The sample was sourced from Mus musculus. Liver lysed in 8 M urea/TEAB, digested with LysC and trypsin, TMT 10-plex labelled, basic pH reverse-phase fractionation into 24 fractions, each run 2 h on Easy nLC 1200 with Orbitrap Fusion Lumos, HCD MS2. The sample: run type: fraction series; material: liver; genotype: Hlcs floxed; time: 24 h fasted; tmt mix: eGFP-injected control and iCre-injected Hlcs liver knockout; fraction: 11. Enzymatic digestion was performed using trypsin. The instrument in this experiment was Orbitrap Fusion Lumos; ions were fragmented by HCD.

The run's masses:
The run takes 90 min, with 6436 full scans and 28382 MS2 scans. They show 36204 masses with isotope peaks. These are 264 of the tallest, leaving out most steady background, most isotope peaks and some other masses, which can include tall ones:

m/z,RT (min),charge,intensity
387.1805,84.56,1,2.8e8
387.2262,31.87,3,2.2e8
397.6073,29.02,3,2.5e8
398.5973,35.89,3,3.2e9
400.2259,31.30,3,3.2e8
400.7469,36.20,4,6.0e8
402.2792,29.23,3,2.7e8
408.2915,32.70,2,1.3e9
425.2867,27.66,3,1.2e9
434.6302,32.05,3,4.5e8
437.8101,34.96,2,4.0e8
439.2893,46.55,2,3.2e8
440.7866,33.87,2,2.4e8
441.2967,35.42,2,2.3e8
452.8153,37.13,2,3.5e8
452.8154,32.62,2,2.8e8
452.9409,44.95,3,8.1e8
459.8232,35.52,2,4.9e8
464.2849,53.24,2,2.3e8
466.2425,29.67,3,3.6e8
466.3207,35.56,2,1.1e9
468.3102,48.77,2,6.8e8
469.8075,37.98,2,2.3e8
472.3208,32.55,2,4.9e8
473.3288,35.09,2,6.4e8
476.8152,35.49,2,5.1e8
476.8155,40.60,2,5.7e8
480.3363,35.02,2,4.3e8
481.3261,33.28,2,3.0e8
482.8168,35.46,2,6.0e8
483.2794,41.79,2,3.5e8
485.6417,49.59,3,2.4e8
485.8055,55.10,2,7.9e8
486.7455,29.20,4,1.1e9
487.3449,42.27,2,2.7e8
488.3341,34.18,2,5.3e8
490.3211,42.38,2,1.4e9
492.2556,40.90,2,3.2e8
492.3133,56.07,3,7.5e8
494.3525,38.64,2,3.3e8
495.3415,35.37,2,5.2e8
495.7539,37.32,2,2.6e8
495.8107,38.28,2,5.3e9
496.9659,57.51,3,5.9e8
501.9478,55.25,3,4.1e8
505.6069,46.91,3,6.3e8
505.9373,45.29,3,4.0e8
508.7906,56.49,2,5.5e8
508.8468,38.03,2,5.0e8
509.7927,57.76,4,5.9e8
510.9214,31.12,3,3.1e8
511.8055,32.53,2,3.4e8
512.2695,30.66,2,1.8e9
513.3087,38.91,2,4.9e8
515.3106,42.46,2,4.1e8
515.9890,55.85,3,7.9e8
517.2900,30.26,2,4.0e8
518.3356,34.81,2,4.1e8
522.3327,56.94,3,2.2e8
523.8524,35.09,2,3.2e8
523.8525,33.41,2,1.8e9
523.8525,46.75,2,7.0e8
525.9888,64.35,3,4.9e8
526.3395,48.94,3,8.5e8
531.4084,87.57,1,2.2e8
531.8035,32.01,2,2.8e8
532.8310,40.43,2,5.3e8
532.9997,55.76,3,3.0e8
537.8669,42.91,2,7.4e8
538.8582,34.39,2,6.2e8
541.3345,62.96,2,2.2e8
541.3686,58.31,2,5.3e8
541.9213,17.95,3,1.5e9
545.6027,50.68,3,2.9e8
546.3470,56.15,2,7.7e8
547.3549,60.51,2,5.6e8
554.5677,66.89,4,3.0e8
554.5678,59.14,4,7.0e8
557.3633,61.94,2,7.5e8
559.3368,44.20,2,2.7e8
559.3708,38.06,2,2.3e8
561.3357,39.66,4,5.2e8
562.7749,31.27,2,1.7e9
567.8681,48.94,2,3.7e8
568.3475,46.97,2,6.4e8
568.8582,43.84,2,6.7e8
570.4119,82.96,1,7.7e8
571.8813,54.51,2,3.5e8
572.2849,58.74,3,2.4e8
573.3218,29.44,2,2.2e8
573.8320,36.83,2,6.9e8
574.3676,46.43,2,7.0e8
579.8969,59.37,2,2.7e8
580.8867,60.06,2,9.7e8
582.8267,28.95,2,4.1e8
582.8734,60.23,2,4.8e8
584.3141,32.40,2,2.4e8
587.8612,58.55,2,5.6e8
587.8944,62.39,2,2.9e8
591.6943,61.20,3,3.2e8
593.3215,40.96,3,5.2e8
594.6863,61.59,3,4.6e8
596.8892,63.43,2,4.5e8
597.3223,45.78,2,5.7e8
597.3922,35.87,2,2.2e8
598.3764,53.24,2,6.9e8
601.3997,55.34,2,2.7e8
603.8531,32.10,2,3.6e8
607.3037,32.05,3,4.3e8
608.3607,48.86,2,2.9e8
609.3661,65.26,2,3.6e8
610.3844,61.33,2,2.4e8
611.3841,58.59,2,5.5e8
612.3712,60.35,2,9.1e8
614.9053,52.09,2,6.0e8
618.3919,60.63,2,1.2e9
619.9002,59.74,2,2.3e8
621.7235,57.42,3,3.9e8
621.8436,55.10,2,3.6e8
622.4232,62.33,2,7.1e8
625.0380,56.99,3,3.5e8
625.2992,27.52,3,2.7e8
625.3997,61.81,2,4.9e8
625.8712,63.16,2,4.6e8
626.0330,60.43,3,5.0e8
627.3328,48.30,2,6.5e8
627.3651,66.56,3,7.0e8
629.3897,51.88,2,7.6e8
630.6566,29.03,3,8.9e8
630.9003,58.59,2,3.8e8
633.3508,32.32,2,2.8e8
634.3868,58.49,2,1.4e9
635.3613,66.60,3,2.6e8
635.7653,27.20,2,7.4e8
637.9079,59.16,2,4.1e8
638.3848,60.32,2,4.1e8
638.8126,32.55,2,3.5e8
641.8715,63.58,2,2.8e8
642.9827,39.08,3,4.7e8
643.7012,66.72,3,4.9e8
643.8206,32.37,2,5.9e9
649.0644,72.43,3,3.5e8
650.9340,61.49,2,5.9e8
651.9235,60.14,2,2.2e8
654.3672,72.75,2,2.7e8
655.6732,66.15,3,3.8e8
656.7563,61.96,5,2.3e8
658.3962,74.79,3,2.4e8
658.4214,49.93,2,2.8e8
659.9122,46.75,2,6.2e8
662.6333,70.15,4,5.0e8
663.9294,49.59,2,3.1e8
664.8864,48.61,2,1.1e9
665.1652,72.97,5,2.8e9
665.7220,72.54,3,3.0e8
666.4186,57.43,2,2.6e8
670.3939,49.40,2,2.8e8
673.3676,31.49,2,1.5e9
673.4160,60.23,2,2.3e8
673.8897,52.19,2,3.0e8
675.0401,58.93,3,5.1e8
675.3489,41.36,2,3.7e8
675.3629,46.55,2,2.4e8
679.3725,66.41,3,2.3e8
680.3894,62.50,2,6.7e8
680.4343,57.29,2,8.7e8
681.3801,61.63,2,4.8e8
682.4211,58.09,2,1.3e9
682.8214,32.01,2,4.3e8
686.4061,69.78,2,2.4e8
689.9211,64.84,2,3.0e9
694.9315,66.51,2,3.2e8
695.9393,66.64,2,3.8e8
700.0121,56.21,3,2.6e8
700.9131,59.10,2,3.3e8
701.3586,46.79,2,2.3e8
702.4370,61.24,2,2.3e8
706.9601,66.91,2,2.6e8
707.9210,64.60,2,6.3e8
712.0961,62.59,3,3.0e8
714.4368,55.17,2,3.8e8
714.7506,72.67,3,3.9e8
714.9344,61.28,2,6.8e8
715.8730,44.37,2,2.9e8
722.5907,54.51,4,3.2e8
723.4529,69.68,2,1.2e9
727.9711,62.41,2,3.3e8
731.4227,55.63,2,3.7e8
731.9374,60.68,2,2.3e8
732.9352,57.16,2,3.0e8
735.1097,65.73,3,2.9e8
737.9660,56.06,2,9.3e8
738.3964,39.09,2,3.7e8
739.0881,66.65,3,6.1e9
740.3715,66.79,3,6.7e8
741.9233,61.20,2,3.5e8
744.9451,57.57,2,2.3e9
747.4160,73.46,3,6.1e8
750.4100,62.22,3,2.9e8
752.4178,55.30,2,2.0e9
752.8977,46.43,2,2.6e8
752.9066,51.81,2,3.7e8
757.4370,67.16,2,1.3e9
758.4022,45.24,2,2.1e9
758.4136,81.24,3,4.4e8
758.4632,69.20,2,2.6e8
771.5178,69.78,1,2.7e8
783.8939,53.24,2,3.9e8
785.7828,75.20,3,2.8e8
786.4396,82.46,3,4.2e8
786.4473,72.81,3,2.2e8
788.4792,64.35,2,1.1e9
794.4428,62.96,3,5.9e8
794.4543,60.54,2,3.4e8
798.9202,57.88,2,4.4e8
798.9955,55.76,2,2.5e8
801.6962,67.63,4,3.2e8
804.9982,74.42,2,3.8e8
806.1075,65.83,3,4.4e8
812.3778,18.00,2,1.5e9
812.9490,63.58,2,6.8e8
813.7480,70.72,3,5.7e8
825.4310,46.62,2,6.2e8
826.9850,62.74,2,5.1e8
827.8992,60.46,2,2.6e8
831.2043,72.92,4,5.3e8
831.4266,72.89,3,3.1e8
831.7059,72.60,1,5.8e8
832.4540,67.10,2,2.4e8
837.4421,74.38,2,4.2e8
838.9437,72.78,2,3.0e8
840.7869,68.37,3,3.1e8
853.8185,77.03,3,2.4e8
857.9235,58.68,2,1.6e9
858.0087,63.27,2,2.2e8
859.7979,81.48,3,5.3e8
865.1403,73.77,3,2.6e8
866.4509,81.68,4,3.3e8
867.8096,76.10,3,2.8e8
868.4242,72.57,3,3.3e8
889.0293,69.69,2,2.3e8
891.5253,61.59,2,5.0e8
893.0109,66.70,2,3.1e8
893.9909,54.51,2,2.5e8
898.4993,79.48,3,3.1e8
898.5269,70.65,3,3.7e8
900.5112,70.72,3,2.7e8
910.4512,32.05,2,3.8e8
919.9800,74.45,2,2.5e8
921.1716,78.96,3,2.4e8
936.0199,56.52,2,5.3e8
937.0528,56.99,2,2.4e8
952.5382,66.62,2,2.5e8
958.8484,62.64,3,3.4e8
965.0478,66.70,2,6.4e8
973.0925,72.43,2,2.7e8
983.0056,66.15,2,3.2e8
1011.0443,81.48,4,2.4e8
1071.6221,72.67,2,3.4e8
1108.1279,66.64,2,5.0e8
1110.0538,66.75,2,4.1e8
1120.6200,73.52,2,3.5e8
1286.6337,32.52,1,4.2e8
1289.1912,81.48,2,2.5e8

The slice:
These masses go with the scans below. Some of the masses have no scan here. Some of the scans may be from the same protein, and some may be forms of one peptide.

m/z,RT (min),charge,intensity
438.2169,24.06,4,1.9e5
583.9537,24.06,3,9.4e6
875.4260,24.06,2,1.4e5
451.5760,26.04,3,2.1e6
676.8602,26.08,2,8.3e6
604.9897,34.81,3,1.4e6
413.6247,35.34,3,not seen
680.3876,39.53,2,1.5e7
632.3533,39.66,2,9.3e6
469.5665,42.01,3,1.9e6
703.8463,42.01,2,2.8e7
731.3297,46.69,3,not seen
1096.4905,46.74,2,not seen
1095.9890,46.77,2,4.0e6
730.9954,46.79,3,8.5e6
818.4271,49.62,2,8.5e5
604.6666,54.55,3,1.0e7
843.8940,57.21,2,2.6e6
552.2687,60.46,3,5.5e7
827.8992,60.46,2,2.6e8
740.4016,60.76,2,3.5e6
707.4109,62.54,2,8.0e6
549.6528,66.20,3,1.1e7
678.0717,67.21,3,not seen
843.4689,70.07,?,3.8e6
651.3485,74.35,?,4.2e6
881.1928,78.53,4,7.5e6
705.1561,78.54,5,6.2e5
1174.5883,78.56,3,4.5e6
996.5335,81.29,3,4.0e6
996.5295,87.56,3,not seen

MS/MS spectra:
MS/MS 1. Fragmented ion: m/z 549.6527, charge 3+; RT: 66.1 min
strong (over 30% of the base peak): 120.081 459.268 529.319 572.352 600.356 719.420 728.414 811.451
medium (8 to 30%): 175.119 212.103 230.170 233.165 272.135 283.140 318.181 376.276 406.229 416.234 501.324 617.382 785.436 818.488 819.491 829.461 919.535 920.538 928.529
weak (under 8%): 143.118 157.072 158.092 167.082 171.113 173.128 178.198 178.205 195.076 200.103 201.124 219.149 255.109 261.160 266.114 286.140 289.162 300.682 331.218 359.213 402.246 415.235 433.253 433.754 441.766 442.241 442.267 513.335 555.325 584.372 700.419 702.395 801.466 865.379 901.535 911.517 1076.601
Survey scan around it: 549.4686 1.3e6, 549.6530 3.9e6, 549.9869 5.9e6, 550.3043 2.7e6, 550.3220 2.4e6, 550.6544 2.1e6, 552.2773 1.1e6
Matches:
1. (+229.16)-EGIAQTVFLGLNR (prob. 99%)
Peak identities: 120.081 -> imm(F); 143.118 -> internal-GI-28; 158.092 -> y1-17; 171.113 -> internal-GI; 173.128 -> internal-TV-28; 175.119 -> y1; 200.103 -> internal-AQ; 201.124 -> internal-TV; 230.170 -> intact tag; 233.165 -> internal-FL-28; 261.160 -> internal-FL; 272.135 -> y2-17; 289.162 -> y2; 318.181 -> internal-FLG; 331.218 -> a1; 359.213 -> b1; 402.246 -> y3; 416.234 -> b2; 442.241 -> y4-17; 459.268 -> y4; 501.324 -> a3; 529.319 -> b3; 555.325 -> y5-17; 572.352 -> y5; 600.356 -> b4; 700.419 -> a5; 702.395 -> y6-17; 719.420 -> y6; 728.414 -> b5; 801.466 -> y7-17; 811.451 -> b6-18; 818.488 -> y7; 829.461 -> b6; 919.535 -> y8; 928.529 -> b7

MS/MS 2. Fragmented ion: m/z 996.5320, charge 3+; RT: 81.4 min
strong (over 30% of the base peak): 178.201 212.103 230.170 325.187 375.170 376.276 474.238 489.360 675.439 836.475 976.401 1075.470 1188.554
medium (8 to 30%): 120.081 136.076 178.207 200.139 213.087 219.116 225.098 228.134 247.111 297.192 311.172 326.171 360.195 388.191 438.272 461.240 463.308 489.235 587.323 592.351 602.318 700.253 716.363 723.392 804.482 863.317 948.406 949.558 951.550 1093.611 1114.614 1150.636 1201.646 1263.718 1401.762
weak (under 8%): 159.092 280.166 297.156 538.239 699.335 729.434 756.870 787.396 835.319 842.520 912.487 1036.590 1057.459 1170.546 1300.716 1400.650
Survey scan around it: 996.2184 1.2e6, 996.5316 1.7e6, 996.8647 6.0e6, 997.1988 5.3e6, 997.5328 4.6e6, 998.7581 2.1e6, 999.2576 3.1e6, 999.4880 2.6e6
Matches:
1. NIM(+15.99)VIPDLYLNAGGVTVSYFEWLK(+229.16) (prob. 99%)
Peak identities: 120.081 -> imm(F); 136.076 -> imm(Y); 159.092 -> imm(W); 200.139 -> a2; 228.134 -> b2; 230.170 -> intact tag; 311.172 -> b3-64; 326.171 -> internal-IPD; 360.195 -> internal-IM(+15.99)V; 375.170 -> b3; 376.276 -> y1; 474.238 -> b4; 489.235 -> internal-PDLY; 489.360 -> y2; 587.323 -> b5; 602.318 -> internal-PDLYL; 675.439 -> y3; 716.363 -> internal-PDLYLN; 804.482 -> y4; 912.487 -> b8; 951.550 -> y5; 1114.614 -> y6; 1201.646 -> y7; 1300.716 -> y8; 1401.762 -> y9

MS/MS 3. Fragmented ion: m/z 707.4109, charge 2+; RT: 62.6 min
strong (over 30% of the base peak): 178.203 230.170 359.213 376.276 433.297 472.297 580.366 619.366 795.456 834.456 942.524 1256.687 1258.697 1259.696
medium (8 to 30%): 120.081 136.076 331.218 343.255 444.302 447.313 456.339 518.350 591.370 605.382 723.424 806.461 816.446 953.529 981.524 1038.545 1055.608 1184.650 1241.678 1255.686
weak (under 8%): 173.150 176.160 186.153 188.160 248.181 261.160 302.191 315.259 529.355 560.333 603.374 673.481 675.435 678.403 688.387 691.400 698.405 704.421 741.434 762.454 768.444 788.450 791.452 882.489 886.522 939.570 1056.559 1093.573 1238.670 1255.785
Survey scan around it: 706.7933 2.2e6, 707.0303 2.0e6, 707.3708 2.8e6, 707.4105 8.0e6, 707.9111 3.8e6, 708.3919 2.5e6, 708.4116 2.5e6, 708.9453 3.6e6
Matches:
1. (+229.16)-ELFSQFGK(+229.16) (prob. 99%)
Peak identities: 120.081 -> imm(F); 230.170 -> intact tag; 261.160 -> internal-LF; 331.218 -> a1; 359.213 -> b1; 376.276 -> y1; 433.297 -> y2; 444.302 -> a2; 472.297 -> b2; 580.366 -> y3; 591.370 -> a3; 619.366 -> b3; 688.387 -> b4-18; 691.400 -> y4-17; 698.405 -> parent-18^2+; 795.456 -> y5; 806.461 -> a5; 816.446 -> b5-18; 834.456 -> b5; 942.524 -> y6; 953.529 -> a6; 981.524 -> b6; 1038.545 -> b7; 1055.608 -> y7

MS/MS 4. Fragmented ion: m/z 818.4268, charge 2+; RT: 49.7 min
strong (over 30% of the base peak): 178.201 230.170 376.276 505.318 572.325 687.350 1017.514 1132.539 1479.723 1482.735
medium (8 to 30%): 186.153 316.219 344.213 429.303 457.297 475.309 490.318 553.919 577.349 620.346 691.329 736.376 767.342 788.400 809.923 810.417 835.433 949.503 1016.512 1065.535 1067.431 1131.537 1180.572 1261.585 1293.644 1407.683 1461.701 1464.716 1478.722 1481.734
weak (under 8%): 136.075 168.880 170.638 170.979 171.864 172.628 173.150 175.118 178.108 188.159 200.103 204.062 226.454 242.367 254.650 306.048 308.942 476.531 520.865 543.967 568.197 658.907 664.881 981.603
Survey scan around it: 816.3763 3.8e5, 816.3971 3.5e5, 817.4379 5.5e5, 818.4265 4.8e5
Matches:
1. (+229.16)-NLDDTIDDEK(+229.16) (prob. 99%)
Peak identities: 230.170 -> intact tag; 316.219 -> a1; 344.213 -> b1; 376.276 -> y1; 429.303 -> a2; 457.297 -> b2; 505.318 -> y2; 572.325 -> b3; 620.346 -> y3; 687.350 -> b4; 788.400 -> b5; 949.503 -> y6; 1016.512 -> b7; 1131.537 -> b8

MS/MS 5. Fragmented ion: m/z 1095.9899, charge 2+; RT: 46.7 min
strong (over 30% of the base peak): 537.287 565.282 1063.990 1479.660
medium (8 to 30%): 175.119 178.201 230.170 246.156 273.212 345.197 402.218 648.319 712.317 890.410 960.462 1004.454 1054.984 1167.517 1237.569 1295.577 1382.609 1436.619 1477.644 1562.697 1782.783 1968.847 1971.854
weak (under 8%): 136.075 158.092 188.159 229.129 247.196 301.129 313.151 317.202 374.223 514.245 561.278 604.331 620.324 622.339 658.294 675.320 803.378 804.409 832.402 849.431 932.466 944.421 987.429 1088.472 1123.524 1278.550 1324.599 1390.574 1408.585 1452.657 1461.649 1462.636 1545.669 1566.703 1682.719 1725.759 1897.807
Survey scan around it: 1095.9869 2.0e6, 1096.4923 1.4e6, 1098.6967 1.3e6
Matches:
1. (+229.16)-DGYM(+15.99)PSQYNSQNWEAR (prob. 99%)
Peak identities: 136.075 -> imm(Y); 158.092 -> y1-17; 175.119 -> y1; 229.129 -> y2-17; 230.170 -> intact tag; 246.156 -> y2; 301.129 -> internal-NW; 313.151 -> internal-PSQ; 317.202 -> a1; 345.197 -> b1; 374.223 -> a2; 402.218 -> b2; 537.287 -> a3; 561.278 -> y4; 565.282 -> b3; 648.319 -> b4-64; 658.294 -> y5-17; 675.320 -> y5; 712.317 -> b4; 803.378 -> y6; 832.402 -> b6-64; 890.410 -> y7; 960.462 -> b7-64; 987.429 -> y8-17; 1004.454 -> y8; 1063.990 -> parent-64^2+; 1123.524 -> b8-64; 1167.517 -> y9; 1237.569 -> b9-64; 1278.550 -> y10-17; 1295.577 -> y10; 1324.599 -> b10-64; 1382.609 -> y11; 1452.657 -> b11-64; 1461.649 -> y12-18; 1462.636 -> y12-17; 1479.660 -> y12; 1562.697 -> y13-64; 1566.703 -> b12-64; 1725.759 -> y14-64; 1782.783 -> y15-64

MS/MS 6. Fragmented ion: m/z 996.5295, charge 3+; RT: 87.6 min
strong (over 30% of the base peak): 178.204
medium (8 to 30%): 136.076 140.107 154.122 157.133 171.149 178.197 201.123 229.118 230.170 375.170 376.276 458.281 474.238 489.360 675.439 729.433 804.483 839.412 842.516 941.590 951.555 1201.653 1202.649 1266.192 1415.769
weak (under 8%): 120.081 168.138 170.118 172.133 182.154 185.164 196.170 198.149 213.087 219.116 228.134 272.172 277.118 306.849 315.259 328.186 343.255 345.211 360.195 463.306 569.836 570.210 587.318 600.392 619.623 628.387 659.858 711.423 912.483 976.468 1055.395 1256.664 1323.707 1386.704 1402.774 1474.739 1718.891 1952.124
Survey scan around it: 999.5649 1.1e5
Same precursor as scan 2, but 6 min later. Recurring here: scan 2's b5, b8, y1, y2, y3, y4, y5 and y7.
Matches:
1. NIM(+15.99)VIPDLYLNAGGVTVSYFEWLK(+229.16) (prob. 90%)
Peak identities: 120.081 -> imm(F); 136.076 -> imm(Y); 228.134 -> b2; 230.170 -> intact tag; 360.195 -> internal-IM(+15.99)V; 375.170 -> b3; 376.276 -> y1; 474.238 -> b4; 489.360 -> y2; 587.318 -> b5; 675.439 -> y3; 804.483 -> y4; 912.483 -> b8; 951.555 -> y5; 1201.653 -> y7; 1202.649 -> y7 13C

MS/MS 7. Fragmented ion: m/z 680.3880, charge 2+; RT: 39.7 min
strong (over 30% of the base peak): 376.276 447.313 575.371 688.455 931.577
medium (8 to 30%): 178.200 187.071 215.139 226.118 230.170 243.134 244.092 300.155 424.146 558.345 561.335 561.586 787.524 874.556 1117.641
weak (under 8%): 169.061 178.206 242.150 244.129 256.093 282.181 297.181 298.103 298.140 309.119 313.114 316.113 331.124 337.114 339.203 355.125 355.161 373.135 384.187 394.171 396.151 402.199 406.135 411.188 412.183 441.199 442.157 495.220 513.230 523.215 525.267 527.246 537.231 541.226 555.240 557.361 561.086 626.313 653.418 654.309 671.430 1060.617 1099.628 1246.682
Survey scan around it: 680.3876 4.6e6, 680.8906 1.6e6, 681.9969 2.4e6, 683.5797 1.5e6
Matches: no confident match

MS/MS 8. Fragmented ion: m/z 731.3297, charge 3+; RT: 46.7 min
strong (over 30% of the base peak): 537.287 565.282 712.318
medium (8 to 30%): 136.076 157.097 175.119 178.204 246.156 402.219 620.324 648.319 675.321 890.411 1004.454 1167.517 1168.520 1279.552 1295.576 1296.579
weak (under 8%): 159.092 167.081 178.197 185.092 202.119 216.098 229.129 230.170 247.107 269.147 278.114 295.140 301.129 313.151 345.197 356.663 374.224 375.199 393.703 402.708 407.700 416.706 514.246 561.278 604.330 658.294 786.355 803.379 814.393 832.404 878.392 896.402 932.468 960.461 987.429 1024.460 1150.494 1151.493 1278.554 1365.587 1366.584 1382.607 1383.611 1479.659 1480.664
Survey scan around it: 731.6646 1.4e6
Matches:
1. (+229.16)-DGYM(+15.99)PSQYNSQNWEAR with an M+1 precursor (prob. 99%)
Peak identities: 136.076 -> imm(Y); 157.097 -> internal-PS-28; 159.092 -> imm(W); 167.081 -> internal-PS-18; 175.119 -> y1; 185.092 -> internal-PS; 216.098 -> internal-SQ; 229.129 -> y2-17; 230.170 -> intact tag; 246.156 -> y2; 278.114 -> internal-YN; 295.140 -> internal-PSQ-18; 301.129 -> internal-NW; 313.151 -> internal-PSQ; 345.197 -> b1; 374.224 -> a2; 375.199 -> y3; 402.219 -> b2; 537.287 -> a3; 561.278 -> y4; 565.282 -> b3; 648.319 -> b4-64; 658.294 -> y5-17; 675.321 -> y5; 712.318 -> b4; 786.355 -> y6-17; 803.379 -> y6; 832.404 -> b6-64; 878.392 -> b6-18; 890.411 -> y7; 896.402 -> b6; 960.461 -> b7-64; 987.429 -> y8-17; 1004.454 -> y8; 1024.460 -> b7; 1150.494 -> y9-17; 1151.493 -> y9-17 13C; 1167.517 -> y9; 1168.520 -> y9 13C; 1278.554 -> y10-17; 1279.552 -> y10-17 13C; 1295.576 -> y10; 1296.579 -> y10 13C; 1365.587 -> y11-17; 1366.584 -> y11-17 13C; 1382.607 -> y11; 1383.611 -> y11 13C; 1479.659 -> y12; 1480.664 -> y12 13C

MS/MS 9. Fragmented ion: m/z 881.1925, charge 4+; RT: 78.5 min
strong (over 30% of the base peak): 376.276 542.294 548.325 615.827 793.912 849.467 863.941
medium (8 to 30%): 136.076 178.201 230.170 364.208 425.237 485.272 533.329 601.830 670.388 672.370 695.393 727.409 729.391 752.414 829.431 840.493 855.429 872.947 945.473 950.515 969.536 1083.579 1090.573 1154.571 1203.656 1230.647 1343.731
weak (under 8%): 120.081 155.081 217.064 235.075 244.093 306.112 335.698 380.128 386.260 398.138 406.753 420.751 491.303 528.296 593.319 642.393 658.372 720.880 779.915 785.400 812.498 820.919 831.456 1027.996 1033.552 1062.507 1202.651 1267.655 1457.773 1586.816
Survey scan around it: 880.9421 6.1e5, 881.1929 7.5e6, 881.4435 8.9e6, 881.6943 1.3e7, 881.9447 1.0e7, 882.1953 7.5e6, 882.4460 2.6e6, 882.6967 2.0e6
Matches:
1. (+229.16)-GVFHGIENFINEASYM(+15.99)SILGM(+15.99)TPGFGDK(+229.16) (prob. 99%)
Peak identities: 120.081 -> imm(F); 136.076 -> imm(Y); 155.081 -> internal-PG; 217.064 -> internal-M(+15.99)S-18; 230.170 -> intact tag; 235.075 -> internal-M(+15.99)S; 244.093 -> internal-EN; 306.112 -> internal-GM(+15.99)T; 335.698 -> b4^2+; 364.208 -> b5^2+; 376.276 -> y1; 380.128 -> internal-SYM(+15.99)-18; 386.260 -> b2; 398.138 -> internal-SYM(+15.99); 420.751 -> b6^2+; 425.237 -> y6^2+; 485.272 -> b7^2+; 491.303 -> y2; 533.329 -> b3; 542.294 -> b8^2+; 548.325 -> y3; 615.827 -> b9^2+; 642.393 -> a4; 670.388 -> b4; 672.370 -> b10^2+; 695.393 -> y4; 720.880 -> b11-17^2+; 727.409 -> b5; 729.391 -> b11^2+; 752.414 -> y5; 785.400 -> b12-17^2+; 793.912 -> b12^2+; 812.498 -> a6; 820.919 -> b13-17^2+; 829.431 -> b13^2+; 831.456 -> y6-18; 840.493 -> b6; 849.467 -> y6; 863.941 -> b14-18^2+; 872.947 -> b14^2+; 945.473 -> b15-18^2+; 950.515 -> y7; 969.536 -> b7; 1027.996 -> b16^2+; 1033.552 -> y8-64; 1062.507 -> b17-18^2+; 1083.579 -> b8; 1090.573 -> y9-64; 1154.571 -> y9; 1202.651 -> a9; 1203.656 -> y10-64; 1230.647 -> b9; 1267.655 -> y10; 1343.731 -> b10; 1457.773 -> b11; 1586.816 -> b12

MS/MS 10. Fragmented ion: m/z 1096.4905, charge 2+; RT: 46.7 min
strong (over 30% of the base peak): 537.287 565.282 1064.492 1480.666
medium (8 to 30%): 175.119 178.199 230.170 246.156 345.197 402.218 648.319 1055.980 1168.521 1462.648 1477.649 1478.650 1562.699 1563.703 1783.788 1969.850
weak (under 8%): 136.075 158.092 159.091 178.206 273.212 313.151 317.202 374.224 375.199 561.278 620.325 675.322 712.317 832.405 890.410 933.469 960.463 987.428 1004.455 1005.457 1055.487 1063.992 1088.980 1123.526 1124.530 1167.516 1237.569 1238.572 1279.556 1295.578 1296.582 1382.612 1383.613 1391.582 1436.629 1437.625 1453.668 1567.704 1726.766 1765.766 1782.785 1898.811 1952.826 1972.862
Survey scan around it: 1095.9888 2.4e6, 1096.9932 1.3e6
Matches:
1. (+229.16)-DGYM(+15.99)PSQYNSQNWEAR with an M+1 precursor (prob. 99%)
Peak identities: 136.075 -> imm(Y); 158.092 -> y1-17; 159.091 -> imm(W); 175.119 -> y1; 230.170 -> intact tag; 246.156 -> y2; 313.151 -> internal-PSQ; 317.202 -> a1; 345.197 -> b1; 374.224 -> a2; 375.199 -> y3; 402.218 -> b2; 537.287 -> a3; 561.278 -> y4; 565.282 -> b3; 648.319 -> b4-64; 675.322 -> y5; 712.317 -> b4; 832.405 -> b6-64; 890.410 -> y7; 960.463 -> b7-64; 987.428 -> y8-17; 1004.455 -> y8; 1005.457 -> y8 13C; 1063.992 -> parent-64^2+; 1064.492 -> parent-64^2+ 13C; 1123.526 -> b8-64; 1124.530 -> b8-64 13C; 1167.516 -> y9; 1168.521 -> y9 13C; 1237.569 -> b9-64; 1238.572 -> b9-64 13C; 1295.578 -> y10; 1296.582 -> y10 13C; 1382.612 -> y11; 1383.613 -> y11 13C; 1562.699 -> y13-64; 1563.703 -> y13-64 13C; 1782.785 -> y15-64; 1783.788 -> y15-64 13C

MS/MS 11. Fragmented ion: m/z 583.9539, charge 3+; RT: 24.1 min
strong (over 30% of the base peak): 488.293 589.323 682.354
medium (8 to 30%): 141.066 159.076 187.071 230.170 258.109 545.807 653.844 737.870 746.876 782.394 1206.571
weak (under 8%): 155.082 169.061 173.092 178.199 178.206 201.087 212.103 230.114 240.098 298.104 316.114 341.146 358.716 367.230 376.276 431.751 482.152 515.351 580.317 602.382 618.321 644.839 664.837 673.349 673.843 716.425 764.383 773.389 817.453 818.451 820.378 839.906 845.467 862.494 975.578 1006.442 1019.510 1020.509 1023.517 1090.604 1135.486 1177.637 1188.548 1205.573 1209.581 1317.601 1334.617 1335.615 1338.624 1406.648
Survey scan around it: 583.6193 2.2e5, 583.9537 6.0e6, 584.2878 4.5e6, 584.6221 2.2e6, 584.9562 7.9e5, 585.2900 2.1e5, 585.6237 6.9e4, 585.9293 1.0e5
Matches:
1. ADAEGESDLENSRK(+229.16) (prob. 99%)
Peak identities: 159.076 -> a2; 169.061 -> b2-18; 173.092 -> internal-AE-28; 187.071 -> b2; 201.087 -> internal-AE; 230.114 -> a3; 230.170 -> intact tag; 240.098 -> b3-18; 258.109 -> b3; 298.104 -> internal-DAE-18; 316.114 -> internal-DAE; 358.716 -> y4-17^2+; 367.230 -> y4^2+; 376.276 -> y1; 431.751 -> y5^2+; 488.293 -> y6^2+; 515.351 -> y2-17; 545.807 -> y7^2+; 580.317 -> y8-18^2+; 589.323 -> y8^2+; 602.382 -> y3-17; 644.839 -> y9-18^2+; 653.844 -> y9^2+; 673.349 -> y10-18^2+; 673.843 -> y10-17^2+; 682.354 -> y10^2+; 716.425 -> y4-17; 737.870 -> y11-18^2+; 746.876 -> y11^2+; 773.389 -> y12-18^2+; 782.394 -> y12^2+; 839.906 -> y13^2+; 845.467 -> y5-17; 862.494 -> y5; 975.578 -> y6; 1090.604 -> y7; 1177.637 -> y8

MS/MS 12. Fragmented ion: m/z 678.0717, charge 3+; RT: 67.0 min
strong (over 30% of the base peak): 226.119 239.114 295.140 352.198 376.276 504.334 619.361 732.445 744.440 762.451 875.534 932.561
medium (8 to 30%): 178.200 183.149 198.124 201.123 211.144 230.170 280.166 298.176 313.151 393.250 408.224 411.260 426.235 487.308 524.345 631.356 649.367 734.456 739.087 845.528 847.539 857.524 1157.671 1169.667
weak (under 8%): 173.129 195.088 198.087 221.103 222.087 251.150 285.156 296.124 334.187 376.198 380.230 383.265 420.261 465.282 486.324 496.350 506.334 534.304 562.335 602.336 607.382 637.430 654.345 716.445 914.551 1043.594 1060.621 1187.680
Matches:
1. THLPLSLLPQSLLDQK(+229.16) (prob. 99%)
Peak identities: 173.129 -> internal-LS-28; 183.149 -> internal-LP-28; 198.124 -> internal-PQ-28; 201.123 -> internal-LS; 211.144 -> internal-LP; 221.103 -> b2-18; 226.119 -> internal-PQ; 230.170 -> intact tag; 239.114 -> b2; 251.150 -> internal-HL; 280.166 -> internal-PLS-18; 295.140 -> internal-PQS-18; 298.176 -> internal-PLS; 313.151 -> internal-PQS; 334.187 -> b3-18; 352.198 -> b3; 376.276 -> y1; 411.260 -> internal-LPLS; 426.235 -> internal-LPQS; 486.324 -> y2-18; 487.308 -> y2-17; 504.334 -> y2; 524.345 -> internal-PLSLL; 562.335 -> b5; 602.336 -> y3-17; 619.361 -> y3; 631.356 -> b6-18; 649.367 -> b6; 654.345 -> internal-PQSLLD; 732.445 -> y4; 734.456 -> a7; 744.440 -> b7-18; 762.451 -> b7; 845.528 -> y5; 847.539 -> a8; 857.524 -> b8-18; 875.534 -> b8; 914.551 -> y6-18; 932.561 -> y6; 1043.594 -> y7-17; 1060.621 -> y7; 1157.671 -> y8; 1169.667 -> b11-18; 1187.680 -> b11

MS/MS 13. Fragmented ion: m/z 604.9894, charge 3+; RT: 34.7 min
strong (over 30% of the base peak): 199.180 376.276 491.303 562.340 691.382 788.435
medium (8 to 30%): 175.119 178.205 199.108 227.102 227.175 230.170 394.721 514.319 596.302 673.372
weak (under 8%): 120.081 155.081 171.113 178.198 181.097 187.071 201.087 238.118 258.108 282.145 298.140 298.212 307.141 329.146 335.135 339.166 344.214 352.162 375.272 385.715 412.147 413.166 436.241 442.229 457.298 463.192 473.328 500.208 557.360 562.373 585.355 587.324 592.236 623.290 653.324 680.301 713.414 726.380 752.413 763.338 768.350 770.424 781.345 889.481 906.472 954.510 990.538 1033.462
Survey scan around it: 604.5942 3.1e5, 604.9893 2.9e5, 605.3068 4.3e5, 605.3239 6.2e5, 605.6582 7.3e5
Matches:
1. IIAEGANGPTTPEADK(+229.16) (prob. 99%)
Peak identities: 155.081 -> internal-GP; 171.113 -> internal-PT-28; 181.097 -> internal-PT-18; 187.071 -> internal-EG; 199.108 -> internal-PT; 199.180 -> a2; 201.087 -> internal-AE; 227.102 -> internal-PE; 227.175 -> b2; 230.170 -> intact tag; 258.108 -> internal-AEG; 298.140 -> internal-PEA; 298.212 -> b3; 329.146 -> internal-AEGA; 376.276 -> y1; 385.715 -> y5-18^2+; 394.721 -> y5^2+; 413.166 -> internal-PEAD; 436.241 -> y6-18^2+; 491.303 -> y2; 562.340 -> y3; 673.372 -> y4-18; 691.382 -> y4; 726.380 -> b8; 770.424 -> y5-18; 788.435 -> y5; 889.481 -> y6; 906.472 -> b10-18; 990.538 -> y7

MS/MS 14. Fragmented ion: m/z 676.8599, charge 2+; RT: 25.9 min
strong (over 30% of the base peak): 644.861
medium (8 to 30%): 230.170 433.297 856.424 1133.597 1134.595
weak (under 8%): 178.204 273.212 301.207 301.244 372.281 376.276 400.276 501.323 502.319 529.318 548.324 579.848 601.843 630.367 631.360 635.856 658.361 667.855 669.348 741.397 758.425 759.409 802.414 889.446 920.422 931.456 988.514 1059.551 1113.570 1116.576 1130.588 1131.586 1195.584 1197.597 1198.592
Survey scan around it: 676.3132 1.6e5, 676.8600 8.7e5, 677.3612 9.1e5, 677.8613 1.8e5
Matches:
1. (+229.16)-AVEEM(+15.99)N(+0.98)GK(+229.16) (prob. 99%)
Peak identities: 230.170 -> intact tag; 273.212 -> a1; 301.207 -> b1; 372.281 -> a2; 376.276 -> y1; 400.276 -> b2; 433.297 -> y2; 501.323 -> a3; 529.318 -> b3; 548.324 -> y3; 630.367 -> a4; 631.360 -> y4-64; 644.861 -> parent-64^2+; 658.361 -> b4; 667.855 -> parent-18^2+; 741.397 -> b5-64; 856.424 -> b6-64; 889.446 -> y6-64; 920.422 -> b6; 988.514 -> y7-64

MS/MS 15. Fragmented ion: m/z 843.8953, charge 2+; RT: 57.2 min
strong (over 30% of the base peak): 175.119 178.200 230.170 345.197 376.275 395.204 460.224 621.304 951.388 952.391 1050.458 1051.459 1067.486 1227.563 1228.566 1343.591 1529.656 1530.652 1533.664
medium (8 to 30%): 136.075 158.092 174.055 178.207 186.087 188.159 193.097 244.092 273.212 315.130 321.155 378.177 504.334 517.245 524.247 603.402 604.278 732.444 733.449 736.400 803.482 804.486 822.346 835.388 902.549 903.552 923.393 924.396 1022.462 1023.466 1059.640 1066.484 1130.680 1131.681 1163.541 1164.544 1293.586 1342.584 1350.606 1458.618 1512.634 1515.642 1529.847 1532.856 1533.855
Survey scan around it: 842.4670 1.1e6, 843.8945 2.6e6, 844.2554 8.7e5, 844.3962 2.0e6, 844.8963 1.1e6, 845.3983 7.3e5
Matches:
1. (+229.16)-DDGSW(+31.99)EVIEGYR (prob. 90%)
Peak identities: 136.075 -> imm(Y); 158.092 -> y1-17; 175.119 -> y1; 230.170 -> intact tag; 321.155 -> y2-17; 345.197 -> b1; 378.177 -> y3-17; 395.204 -> y3; 460.224 -> b2; 517.245 -> b3; 524.247 -> y4; 604.278 -> b4; 736.400 -> y6; 822.346 -> b5; 835.388 -> parent-17^2+; 923.393 -> a6; 924.396 -> a6 13C; 951.388 -> b6; 952.391 -> b6 13C; 1022.462 -> a7; 1023.466 -> a7 13C; 1050.458 -> b7; 1066.484 -> y8-17; 1163.541 -> b8; 1227.563 -> y10; 1342.584 -> y11

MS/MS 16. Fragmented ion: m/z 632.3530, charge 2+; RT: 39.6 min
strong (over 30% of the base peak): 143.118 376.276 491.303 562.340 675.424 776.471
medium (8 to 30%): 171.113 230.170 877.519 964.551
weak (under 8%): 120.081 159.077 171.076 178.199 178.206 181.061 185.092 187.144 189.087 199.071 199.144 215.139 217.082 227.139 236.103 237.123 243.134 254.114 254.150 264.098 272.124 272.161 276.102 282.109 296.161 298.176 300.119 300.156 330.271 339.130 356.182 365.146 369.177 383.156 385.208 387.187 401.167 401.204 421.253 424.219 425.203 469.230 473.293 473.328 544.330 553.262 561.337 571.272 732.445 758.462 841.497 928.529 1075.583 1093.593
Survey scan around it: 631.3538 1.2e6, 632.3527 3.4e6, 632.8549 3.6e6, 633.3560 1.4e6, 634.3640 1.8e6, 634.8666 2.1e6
Matches:
1. GLESTTLADK(+229.16) (prob. 99%)
Peak identities: 143.118 -> a2; 171.076 -> internal-ST-18; 171.113 -> b2; 187.144 -> internal-TL-28; 189.087 -> internal-ST; 199.071 -> internal-ES-18; 215.139 -> internal-TL; 217.082 -> internal-ES; 230.170 -> intact tag; 243.134 -> internal-LE; 272.161 -> a3; 300.156 -> b3; 369.177 -> b4-18; 376.276 -> y1; 387.187 -> b4; 401.204 -> internal-TLAD; 473.293 -> y2-18; 491.303 -> y2; 544.330 -> y3-18; 562.340 -> y3; 571.272 -> b6-18; 675.424 -> y4; 758.462 -> y5-18; 776.471 -> y5; 877.519 -> y6; 964.551 -> y7; 1075.583 -> y8-18; 1093.593 -> y8

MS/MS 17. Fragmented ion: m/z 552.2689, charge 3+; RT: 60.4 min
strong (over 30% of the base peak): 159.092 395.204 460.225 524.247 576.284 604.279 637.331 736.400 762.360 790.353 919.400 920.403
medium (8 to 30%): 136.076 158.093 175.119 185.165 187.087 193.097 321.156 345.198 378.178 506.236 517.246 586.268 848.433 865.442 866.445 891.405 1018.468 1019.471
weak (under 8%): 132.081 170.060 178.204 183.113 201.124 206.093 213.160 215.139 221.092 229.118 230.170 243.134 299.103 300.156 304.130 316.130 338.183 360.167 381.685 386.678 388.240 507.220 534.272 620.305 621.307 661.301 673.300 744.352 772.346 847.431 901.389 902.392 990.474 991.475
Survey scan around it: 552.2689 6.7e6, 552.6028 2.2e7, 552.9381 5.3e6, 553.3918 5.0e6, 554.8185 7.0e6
Against scan 15, this peptide measures about 31.99 Da lighter. Recurring here: scan 15's b1, b2, b3, b4, y1, y3, y4 and y6. Moved by the same mass: scan 15's b5 to 790.353, b6 to 919.400, b7 to 1018.468.
Matches:
1. (+229.16)-DDGSWEVIEGYR (prob. 99%)
Peak identities: 136.076 -> imm(Y); 158.093 -> y1-17; 159.092 -> imm(W); 175.119 -> y1; 185.165 -> internal-VI-28; 193.097 -> internal-GY-28; 201.124 -> internal-EV-28; 213.160 -> internal-VI; 215.139 -> internal-IE-28; 221.092 -> internal-GY; 229.118 -> internal-EV; 230.170 -> intact tag; 243.134 -> internal-IE; 300.156 -> internal-IEG; 316.130 -> internal-WE; 321.156 -> y2-17; 338.183 -> y2; 345.198 -> b1; 378.178 -> y3-17; 395.204 -> y3; 460.225 -> b2; 506.236 -> y4-18; 507.220 -> y4-17; 517.246 -> b3; 524.247 -> y4; 576.284 -> a4; 586.268 -> b4-18; 604.279 -> b4; 620.305 -> y5-17; 637.331 -> y5; 736.400 -> y6; 762.360 -> a5; 772.346 -> b5-18; 790.353 -> b5; 847.431 -> y7-18; 865.442 -> y7; 891.405 -> a6; 901.389 -> b6-18; 919.400 -> b6; 920.403 -> b6 13C; 990.474 -> a7; 1018.468 -> b7; 1019.471 -> b7 13C

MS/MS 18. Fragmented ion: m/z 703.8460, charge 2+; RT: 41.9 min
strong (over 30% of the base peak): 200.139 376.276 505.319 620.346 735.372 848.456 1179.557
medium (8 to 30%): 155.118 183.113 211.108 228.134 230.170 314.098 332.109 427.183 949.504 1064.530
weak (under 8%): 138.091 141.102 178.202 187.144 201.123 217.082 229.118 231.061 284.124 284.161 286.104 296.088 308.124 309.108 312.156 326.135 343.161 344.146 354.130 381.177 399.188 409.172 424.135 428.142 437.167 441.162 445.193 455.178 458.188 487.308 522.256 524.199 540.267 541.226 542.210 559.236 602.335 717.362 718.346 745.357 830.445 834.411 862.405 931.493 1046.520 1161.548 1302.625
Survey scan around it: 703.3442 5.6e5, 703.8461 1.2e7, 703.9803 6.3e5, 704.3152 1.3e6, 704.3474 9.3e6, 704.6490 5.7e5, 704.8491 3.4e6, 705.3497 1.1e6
Compared with scan 4, this peptide measures about 229.16 Da lighter. Shared peaks include scan 4's y1, y2, y3 and y6. Shifted by that mass: that scan's b2 to 228.134, b3 to 343.161, b4 to 458.188, b5 to 559.236.
Matches:
1. NLDDTIDDEK(+229.16) (prob. 99%)
Peak identities: 200.139 -> a2; 201.123 -> internal-LD-28; 211.108 -> b2-17; 217.082 -> internal-DT; 228.134 -> b2; 229.118 -> internal-LD; 230.170 -> intact tag; 231.061 -> internal-DD; 314.098 -> internal-DDT-18; 326.135 -> b3-17; 332.109 -> internal-DDT; 343.161 -> b3; 344.146 -> internal-LDD; 376.276 -> y1; 441.162 -> b4-17; 445.193 -> internal-LDDT; 458.188 -> b4; 487.308 -> y2-18; 505.319 -> y2; 541.226 -> b5-18; 542.210 -> b5-17; 559.236 -> b5; 602.335 -> y3-18; 620.346 -> y3; 717.362 -> y4-18; 718.346 -> y4-17; 735.372 -> y4; 830.445 -> y5-18; 848.456 -> y5; 931.493 -> y6-18; 949.504 -> y6; 1046.520 -> y7-18; 1064.530 -> y7; 1161.548 -> y8-18; 1179.557 -> y8

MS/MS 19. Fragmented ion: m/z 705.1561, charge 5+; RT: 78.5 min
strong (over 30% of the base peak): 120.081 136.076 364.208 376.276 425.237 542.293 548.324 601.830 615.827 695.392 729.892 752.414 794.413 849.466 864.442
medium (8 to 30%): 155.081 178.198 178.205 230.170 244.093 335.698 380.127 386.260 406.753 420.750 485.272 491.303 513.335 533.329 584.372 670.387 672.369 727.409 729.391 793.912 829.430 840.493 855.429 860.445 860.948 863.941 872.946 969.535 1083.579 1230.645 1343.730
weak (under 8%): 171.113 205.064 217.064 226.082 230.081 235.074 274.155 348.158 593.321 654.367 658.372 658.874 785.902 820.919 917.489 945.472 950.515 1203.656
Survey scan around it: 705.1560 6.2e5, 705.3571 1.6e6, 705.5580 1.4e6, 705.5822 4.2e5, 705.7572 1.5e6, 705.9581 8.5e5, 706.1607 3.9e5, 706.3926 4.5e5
Same neutral mass as scan 9, in a different charge state and at about the same time. Recurring here: that scan's y1, y2, y3, y4, y5, y6, y6^2+ and y7.
Matches:
1. (+229.16)-GVFHGIENFINEASYM(+15.99)SILGM(+15.99)TPGFGDK(+229.16) (prob. 99%)
Peak identities: 120.081 -> imm(F); 136.076 -> imm(Y); 155.081 -> internal-PG; 171.113 -> internal-GI; 205.064 -> internal-GM(+15.99); 217.064 -> internal-M(+15.99)S-18; 226.082 -> internal-EN-18; 230.170 -> intact tag; 235.074 -> internal-M(+15.99)S; 244.093 -> internal-EN; 335.698 -> b4^2+; 348.158 -> internal-M(+15.99)SI; 364.208 -> b5^2+; 376.276 -> y1; 386.260 -> b2; 420.750 -> b6^2+; 425.237 -> y6^2+; 485.272 -> b7^2+; 491.303 -> y2; 533.329 -> b3; 542.293 -> b8^2+; 548.324 -> y3; 615.827 -> b9^2+; 670.387 -> b4; 672.369 -> b10^2+; 695.392 -> y4; 727.409 -> b5; 729.391 -> b11^2+; 729.892 -> b11^2+ 13C; 752.414 -> y5; 793.912 -> b12^2+; 794.413 -> b12^2+ 13C; 820.919 -> b13-17^2+; 829.430 -> b13^2+; 840.493 -> b6; 849.466 -> y6; 863.941 -> b14-18^2+; 864.442 -> b14-18^2+ 13C; 872.946 -> b14^2+; 945.472 -> b15-18^2+; 950.515 -> y7; 969.535 -> b7; 1083.579 -> b8; 1203.656 -> y10-64; 1230.645 -> b9; 1343.730 -> b10

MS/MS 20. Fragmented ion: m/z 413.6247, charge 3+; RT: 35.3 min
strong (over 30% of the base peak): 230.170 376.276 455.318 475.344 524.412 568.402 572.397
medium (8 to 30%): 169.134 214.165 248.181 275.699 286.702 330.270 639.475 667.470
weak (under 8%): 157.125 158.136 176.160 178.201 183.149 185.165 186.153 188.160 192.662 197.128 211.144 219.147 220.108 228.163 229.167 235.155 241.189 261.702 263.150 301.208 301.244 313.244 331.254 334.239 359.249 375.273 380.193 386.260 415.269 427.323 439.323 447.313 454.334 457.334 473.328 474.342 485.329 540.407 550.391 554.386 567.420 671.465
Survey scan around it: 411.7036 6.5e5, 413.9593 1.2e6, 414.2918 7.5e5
Matches:
1. K(+229.16)PLVPVK(+229.16) (prob. 75%)
2. none of these (prob. 25%)
Peak identities: 169.134 -> internal-VP-28; 183.149 -> internal-PL-28; 197.128 -> internal-VP; 211.144 -> internal-PL; 228.163 -> b2^2+; 230.170 -> intact tag; 275.699 -> b3-18^2+; 286.702 -> y3^2+; 330.270 -> a1; 334.239 -> b4^2+; 359.249 -> y1-17; 376.276 -> y1; 427.323 -> a2; 455.318 -> b2; 457.334 -> y2-18; 475.344 -> y2; 540.407 -> a3; 550.391 -> b3-18; 554.386 -> y3-18; 568.402 -> b3; 572.397 -> y3; 639.475 -> a4; 667.470 -> b4; 671.465 -> y4

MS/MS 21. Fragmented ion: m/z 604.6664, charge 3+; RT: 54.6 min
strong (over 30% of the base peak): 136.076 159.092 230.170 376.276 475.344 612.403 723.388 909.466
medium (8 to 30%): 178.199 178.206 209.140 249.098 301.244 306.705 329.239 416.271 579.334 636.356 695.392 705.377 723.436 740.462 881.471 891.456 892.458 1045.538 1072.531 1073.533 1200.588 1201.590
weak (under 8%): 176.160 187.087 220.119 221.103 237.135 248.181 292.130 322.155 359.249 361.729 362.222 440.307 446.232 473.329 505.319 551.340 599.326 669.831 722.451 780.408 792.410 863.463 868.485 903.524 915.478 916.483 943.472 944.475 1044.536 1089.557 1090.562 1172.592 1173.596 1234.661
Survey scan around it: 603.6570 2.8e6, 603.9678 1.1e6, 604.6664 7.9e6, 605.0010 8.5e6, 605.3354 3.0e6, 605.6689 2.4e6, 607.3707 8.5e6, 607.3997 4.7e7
Matches:
1. (+229.16)-VSYGSWYQHVK(+229.16) (prob. 99%)
Peak identities: 136.076 -> imm(Y); 159.092 -> imm(W); 209.140 -> internal-HV-28; 230.170 -> intact tag; 237.135 -> internal-HV; 292.130 -> internal-YQ; 301.244 -> a1; 306.705 -> y3^2+; 329.239 -> b1; 359.249 -> y1-17; 362.222 -> y4-17^2+; 376.276 -> y1; 416.271 -> b2; 475.344 -> y2; 551.340 -> a3; 579.334 -> b3; 612.403 -> y3; 636.356 -> b4; 695.392 -> a5; 705.377 -> b5-18; 722.451 -> y4-18; 723.388 -> b5; 723.436 -> y4-17; 740.462 -> y4; 881.471 -> a6; 891.456 -> b6-18; 892.458 -> b6-18 13C; 903.524 -> y5; 909.466 -> b6; 1044.536 -> a7; 1072.531 -> b7; 1172.592 -> a8; 1173.596 -> a8 13C; 1200.588 -> b8

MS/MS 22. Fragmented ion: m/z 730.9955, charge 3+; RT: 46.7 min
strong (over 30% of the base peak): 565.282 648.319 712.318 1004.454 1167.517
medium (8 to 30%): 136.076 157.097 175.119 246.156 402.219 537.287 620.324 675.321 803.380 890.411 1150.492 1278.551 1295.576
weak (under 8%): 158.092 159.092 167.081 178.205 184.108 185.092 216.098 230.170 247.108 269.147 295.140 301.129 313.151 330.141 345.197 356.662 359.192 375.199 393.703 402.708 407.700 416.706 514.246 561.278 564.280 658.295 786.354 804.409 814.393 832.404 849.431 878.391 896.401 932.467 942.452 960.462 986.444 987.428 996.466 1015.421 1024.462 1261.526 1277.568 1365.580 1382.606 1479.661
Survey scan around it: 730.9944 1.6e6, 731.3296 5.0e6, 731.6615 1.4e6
The same neutral mass as scan 5, in a different charge state and at about the same time. Shared peaks include scan 5's y5, y6, y7, y8, y9, y10, y11 and y12.
Matches:
1. (+229.16)-DGYM(+15.99)PSQYNSQNWEAR (prob. 99%)
Peak identities: 136.076 -> imm(Y); 157.097 -> internal-PS-28; 158.092 -> y1-17; 159.092 -> imm(W); 167.081 -> internal-PS-18; 175.119 -> y1; 185.092 -> internal-PS; 216.098 -> internal-SQ; 230.170 -> intact tag; 246.156 -> y2; 295.140 -> internal-PSQ-18; 301.129 -> internal-NW; 313.151 -> internal-PSQ; 330.141 -> internal-NSQ; 345.197 -> b1; 375.199 -> y3; 402.219 -> b2; 537.287 -> a3; 561.278 -> y4; 565.282 -> b3; 648.319 -> b4-64; 658.295 -> y5-17; 675.321 -> y5; 712.318 -> b4; 786.354 -> y6-17; 803.380 -> y6; 832.404 -> b6-64; 878.391 -> b6-18; 890.411 -> y7; 896.401 -> b6; 960.462 -> b7-64; 986.444 -> y8-18; 987.428 -> y8-17; 996.466 -> a7; 1004.454 -> y8; 1024.462 -> b7; 1150.492 -> y9-17; 1167.517 -> y9; 1277.568 -> y10-18; 1278.551 -> y10-17; 1295.576 -> y10; 1365.580 -> y11-17; 1382.606 -> y11; 1479.661 -> y12

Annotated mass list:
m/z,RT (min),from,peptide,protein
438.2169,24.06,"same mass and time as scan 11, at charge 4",ADAEGESDLENSRK(+229.16),Tln1
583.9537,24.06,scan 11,ADAEGESDLENSRK(+229.16),Tln1
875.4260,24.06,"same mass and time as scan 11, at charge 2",ADAEGESDLENSRK(+229.16),Tln1
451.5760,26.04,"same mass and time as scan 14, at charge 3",(+229.16)-AVEEM(+15.99)N(+0.98)GK(+229.16),Pabpc4
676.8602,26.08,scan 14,(+229.16)-AVEEM(+15.99)N(+0.98)GK(+229.16),Pabpc4
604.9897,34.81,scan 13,IIAEGANGPTTPEADK(+229.16),Glud1
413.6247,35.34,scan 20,K(+229.16)PLVPVK(+229.16) (uncertain),"Sult1a1, if the peptide is right"
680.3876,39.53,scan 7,no label,-
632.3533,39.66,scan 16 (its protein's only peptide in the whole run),GLESTTLADK(+229.16),Csrp1 (rests on one peptide)
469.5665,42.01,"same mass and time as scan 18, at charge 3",NLDDTIDDEK(+229.16),Pabpc4
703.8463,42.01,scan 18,NLDDTIDDEK(+229.16),Pabpc4
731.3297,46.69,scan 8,(+229.16)-DGYM(+15.99)PSQYNSQNWEAR with an M+1 precursor,Gss
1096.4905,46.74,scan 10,(+229.16)-DGYM(+15.99)PSQYNSQNWEAR with an M+1 precursor,Gss
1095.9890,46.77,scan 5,(+229.16)-DGYM(+15.99)PSQYNSQNWEAR,Gss
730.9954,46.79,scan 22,(+229.16)-DGYM(+15.99)PSQYNSQNWEAR,Gss
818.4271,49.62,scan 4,(+229.16)-NLDDTIDDEK(+229.16),Pabpc4
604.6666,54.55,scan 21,(+229.16)-VSYGSWYQHVK(+229.16),Sult1a1
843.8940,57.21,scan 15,(+229.16)-DDGSW(+31.99)EVIEGYR,Glud1
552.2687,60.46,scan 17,(+229.16)-DDGSWEVIEGYR,Glud1
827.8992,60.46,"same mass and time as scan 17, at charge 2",(+229.16)-DDGSWEVIEGYR,Glud1
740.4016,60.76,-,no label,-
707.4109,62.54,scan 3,(+229.16)-ELFSQFGK(+229.16),Pabpc4
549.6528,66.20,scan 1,(+229.16)-EGIAQTVFLGLNR,Gss
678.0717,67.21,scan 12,THLPLSLLPQSLLDQK(+229.16),Sult1a1
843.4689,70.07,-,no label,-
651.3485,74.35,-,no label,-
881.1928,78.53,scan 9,(+229.16)-GVFHGIENFINEASYM(+15.99)SILGM(+15.99)TPGFGDK(+229.16),Glud1
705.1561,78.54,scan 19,(+229.16)-GVFHGIENFINEASYM(+15.99)SILGM(+15.99)TPGFGDK(+229.16),Glud1
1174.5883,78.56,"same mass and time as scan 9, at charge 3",(+229.16)-GVFHGIENFINEASYM(+15.99)SILGM(+15.99)TPGFGDK(+229.16),Glud1
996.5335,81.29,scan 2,NIM(+15.99)VIPDLYLNAGGVTVSYFEWLK(+229.16),Glud1
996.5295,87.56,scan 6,NIM(+15.99)VIPDLYLNAGGVTVSYFEWLK(+229.16),Glud1

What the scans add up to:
- Scans 1, 5, 8, 10 and 22: 2 peptides of Glutathione synthetase (Gss, P51855). These scans cover residues 113-125 and 268-283 of its 474 residues.
- Scans 2, 6, 9, 13, 15, 17 and 19: 4 peptides of Glutamate dehydrogenase 1, mitochondrial (Glud1, P26443). These scans cover residues 125-136, 275-302, 400-415 and 421-444 of its 558 residues.
- Scans 3, 4, 14 and 18: 3 peptides of Polyadenylate-binding protein (Pabpc4, Q6PHQ9). These scans cover residues 209-216, 247-254 and 300-309 of its 660 residues.
- Scans 12 and 21: 2 peptides of Sulfotransferase 1A1 (Sult1a1, P52840). These scans cover residues 103-118 and 163-173 of its 291 residues. Scan 20 may belong here too.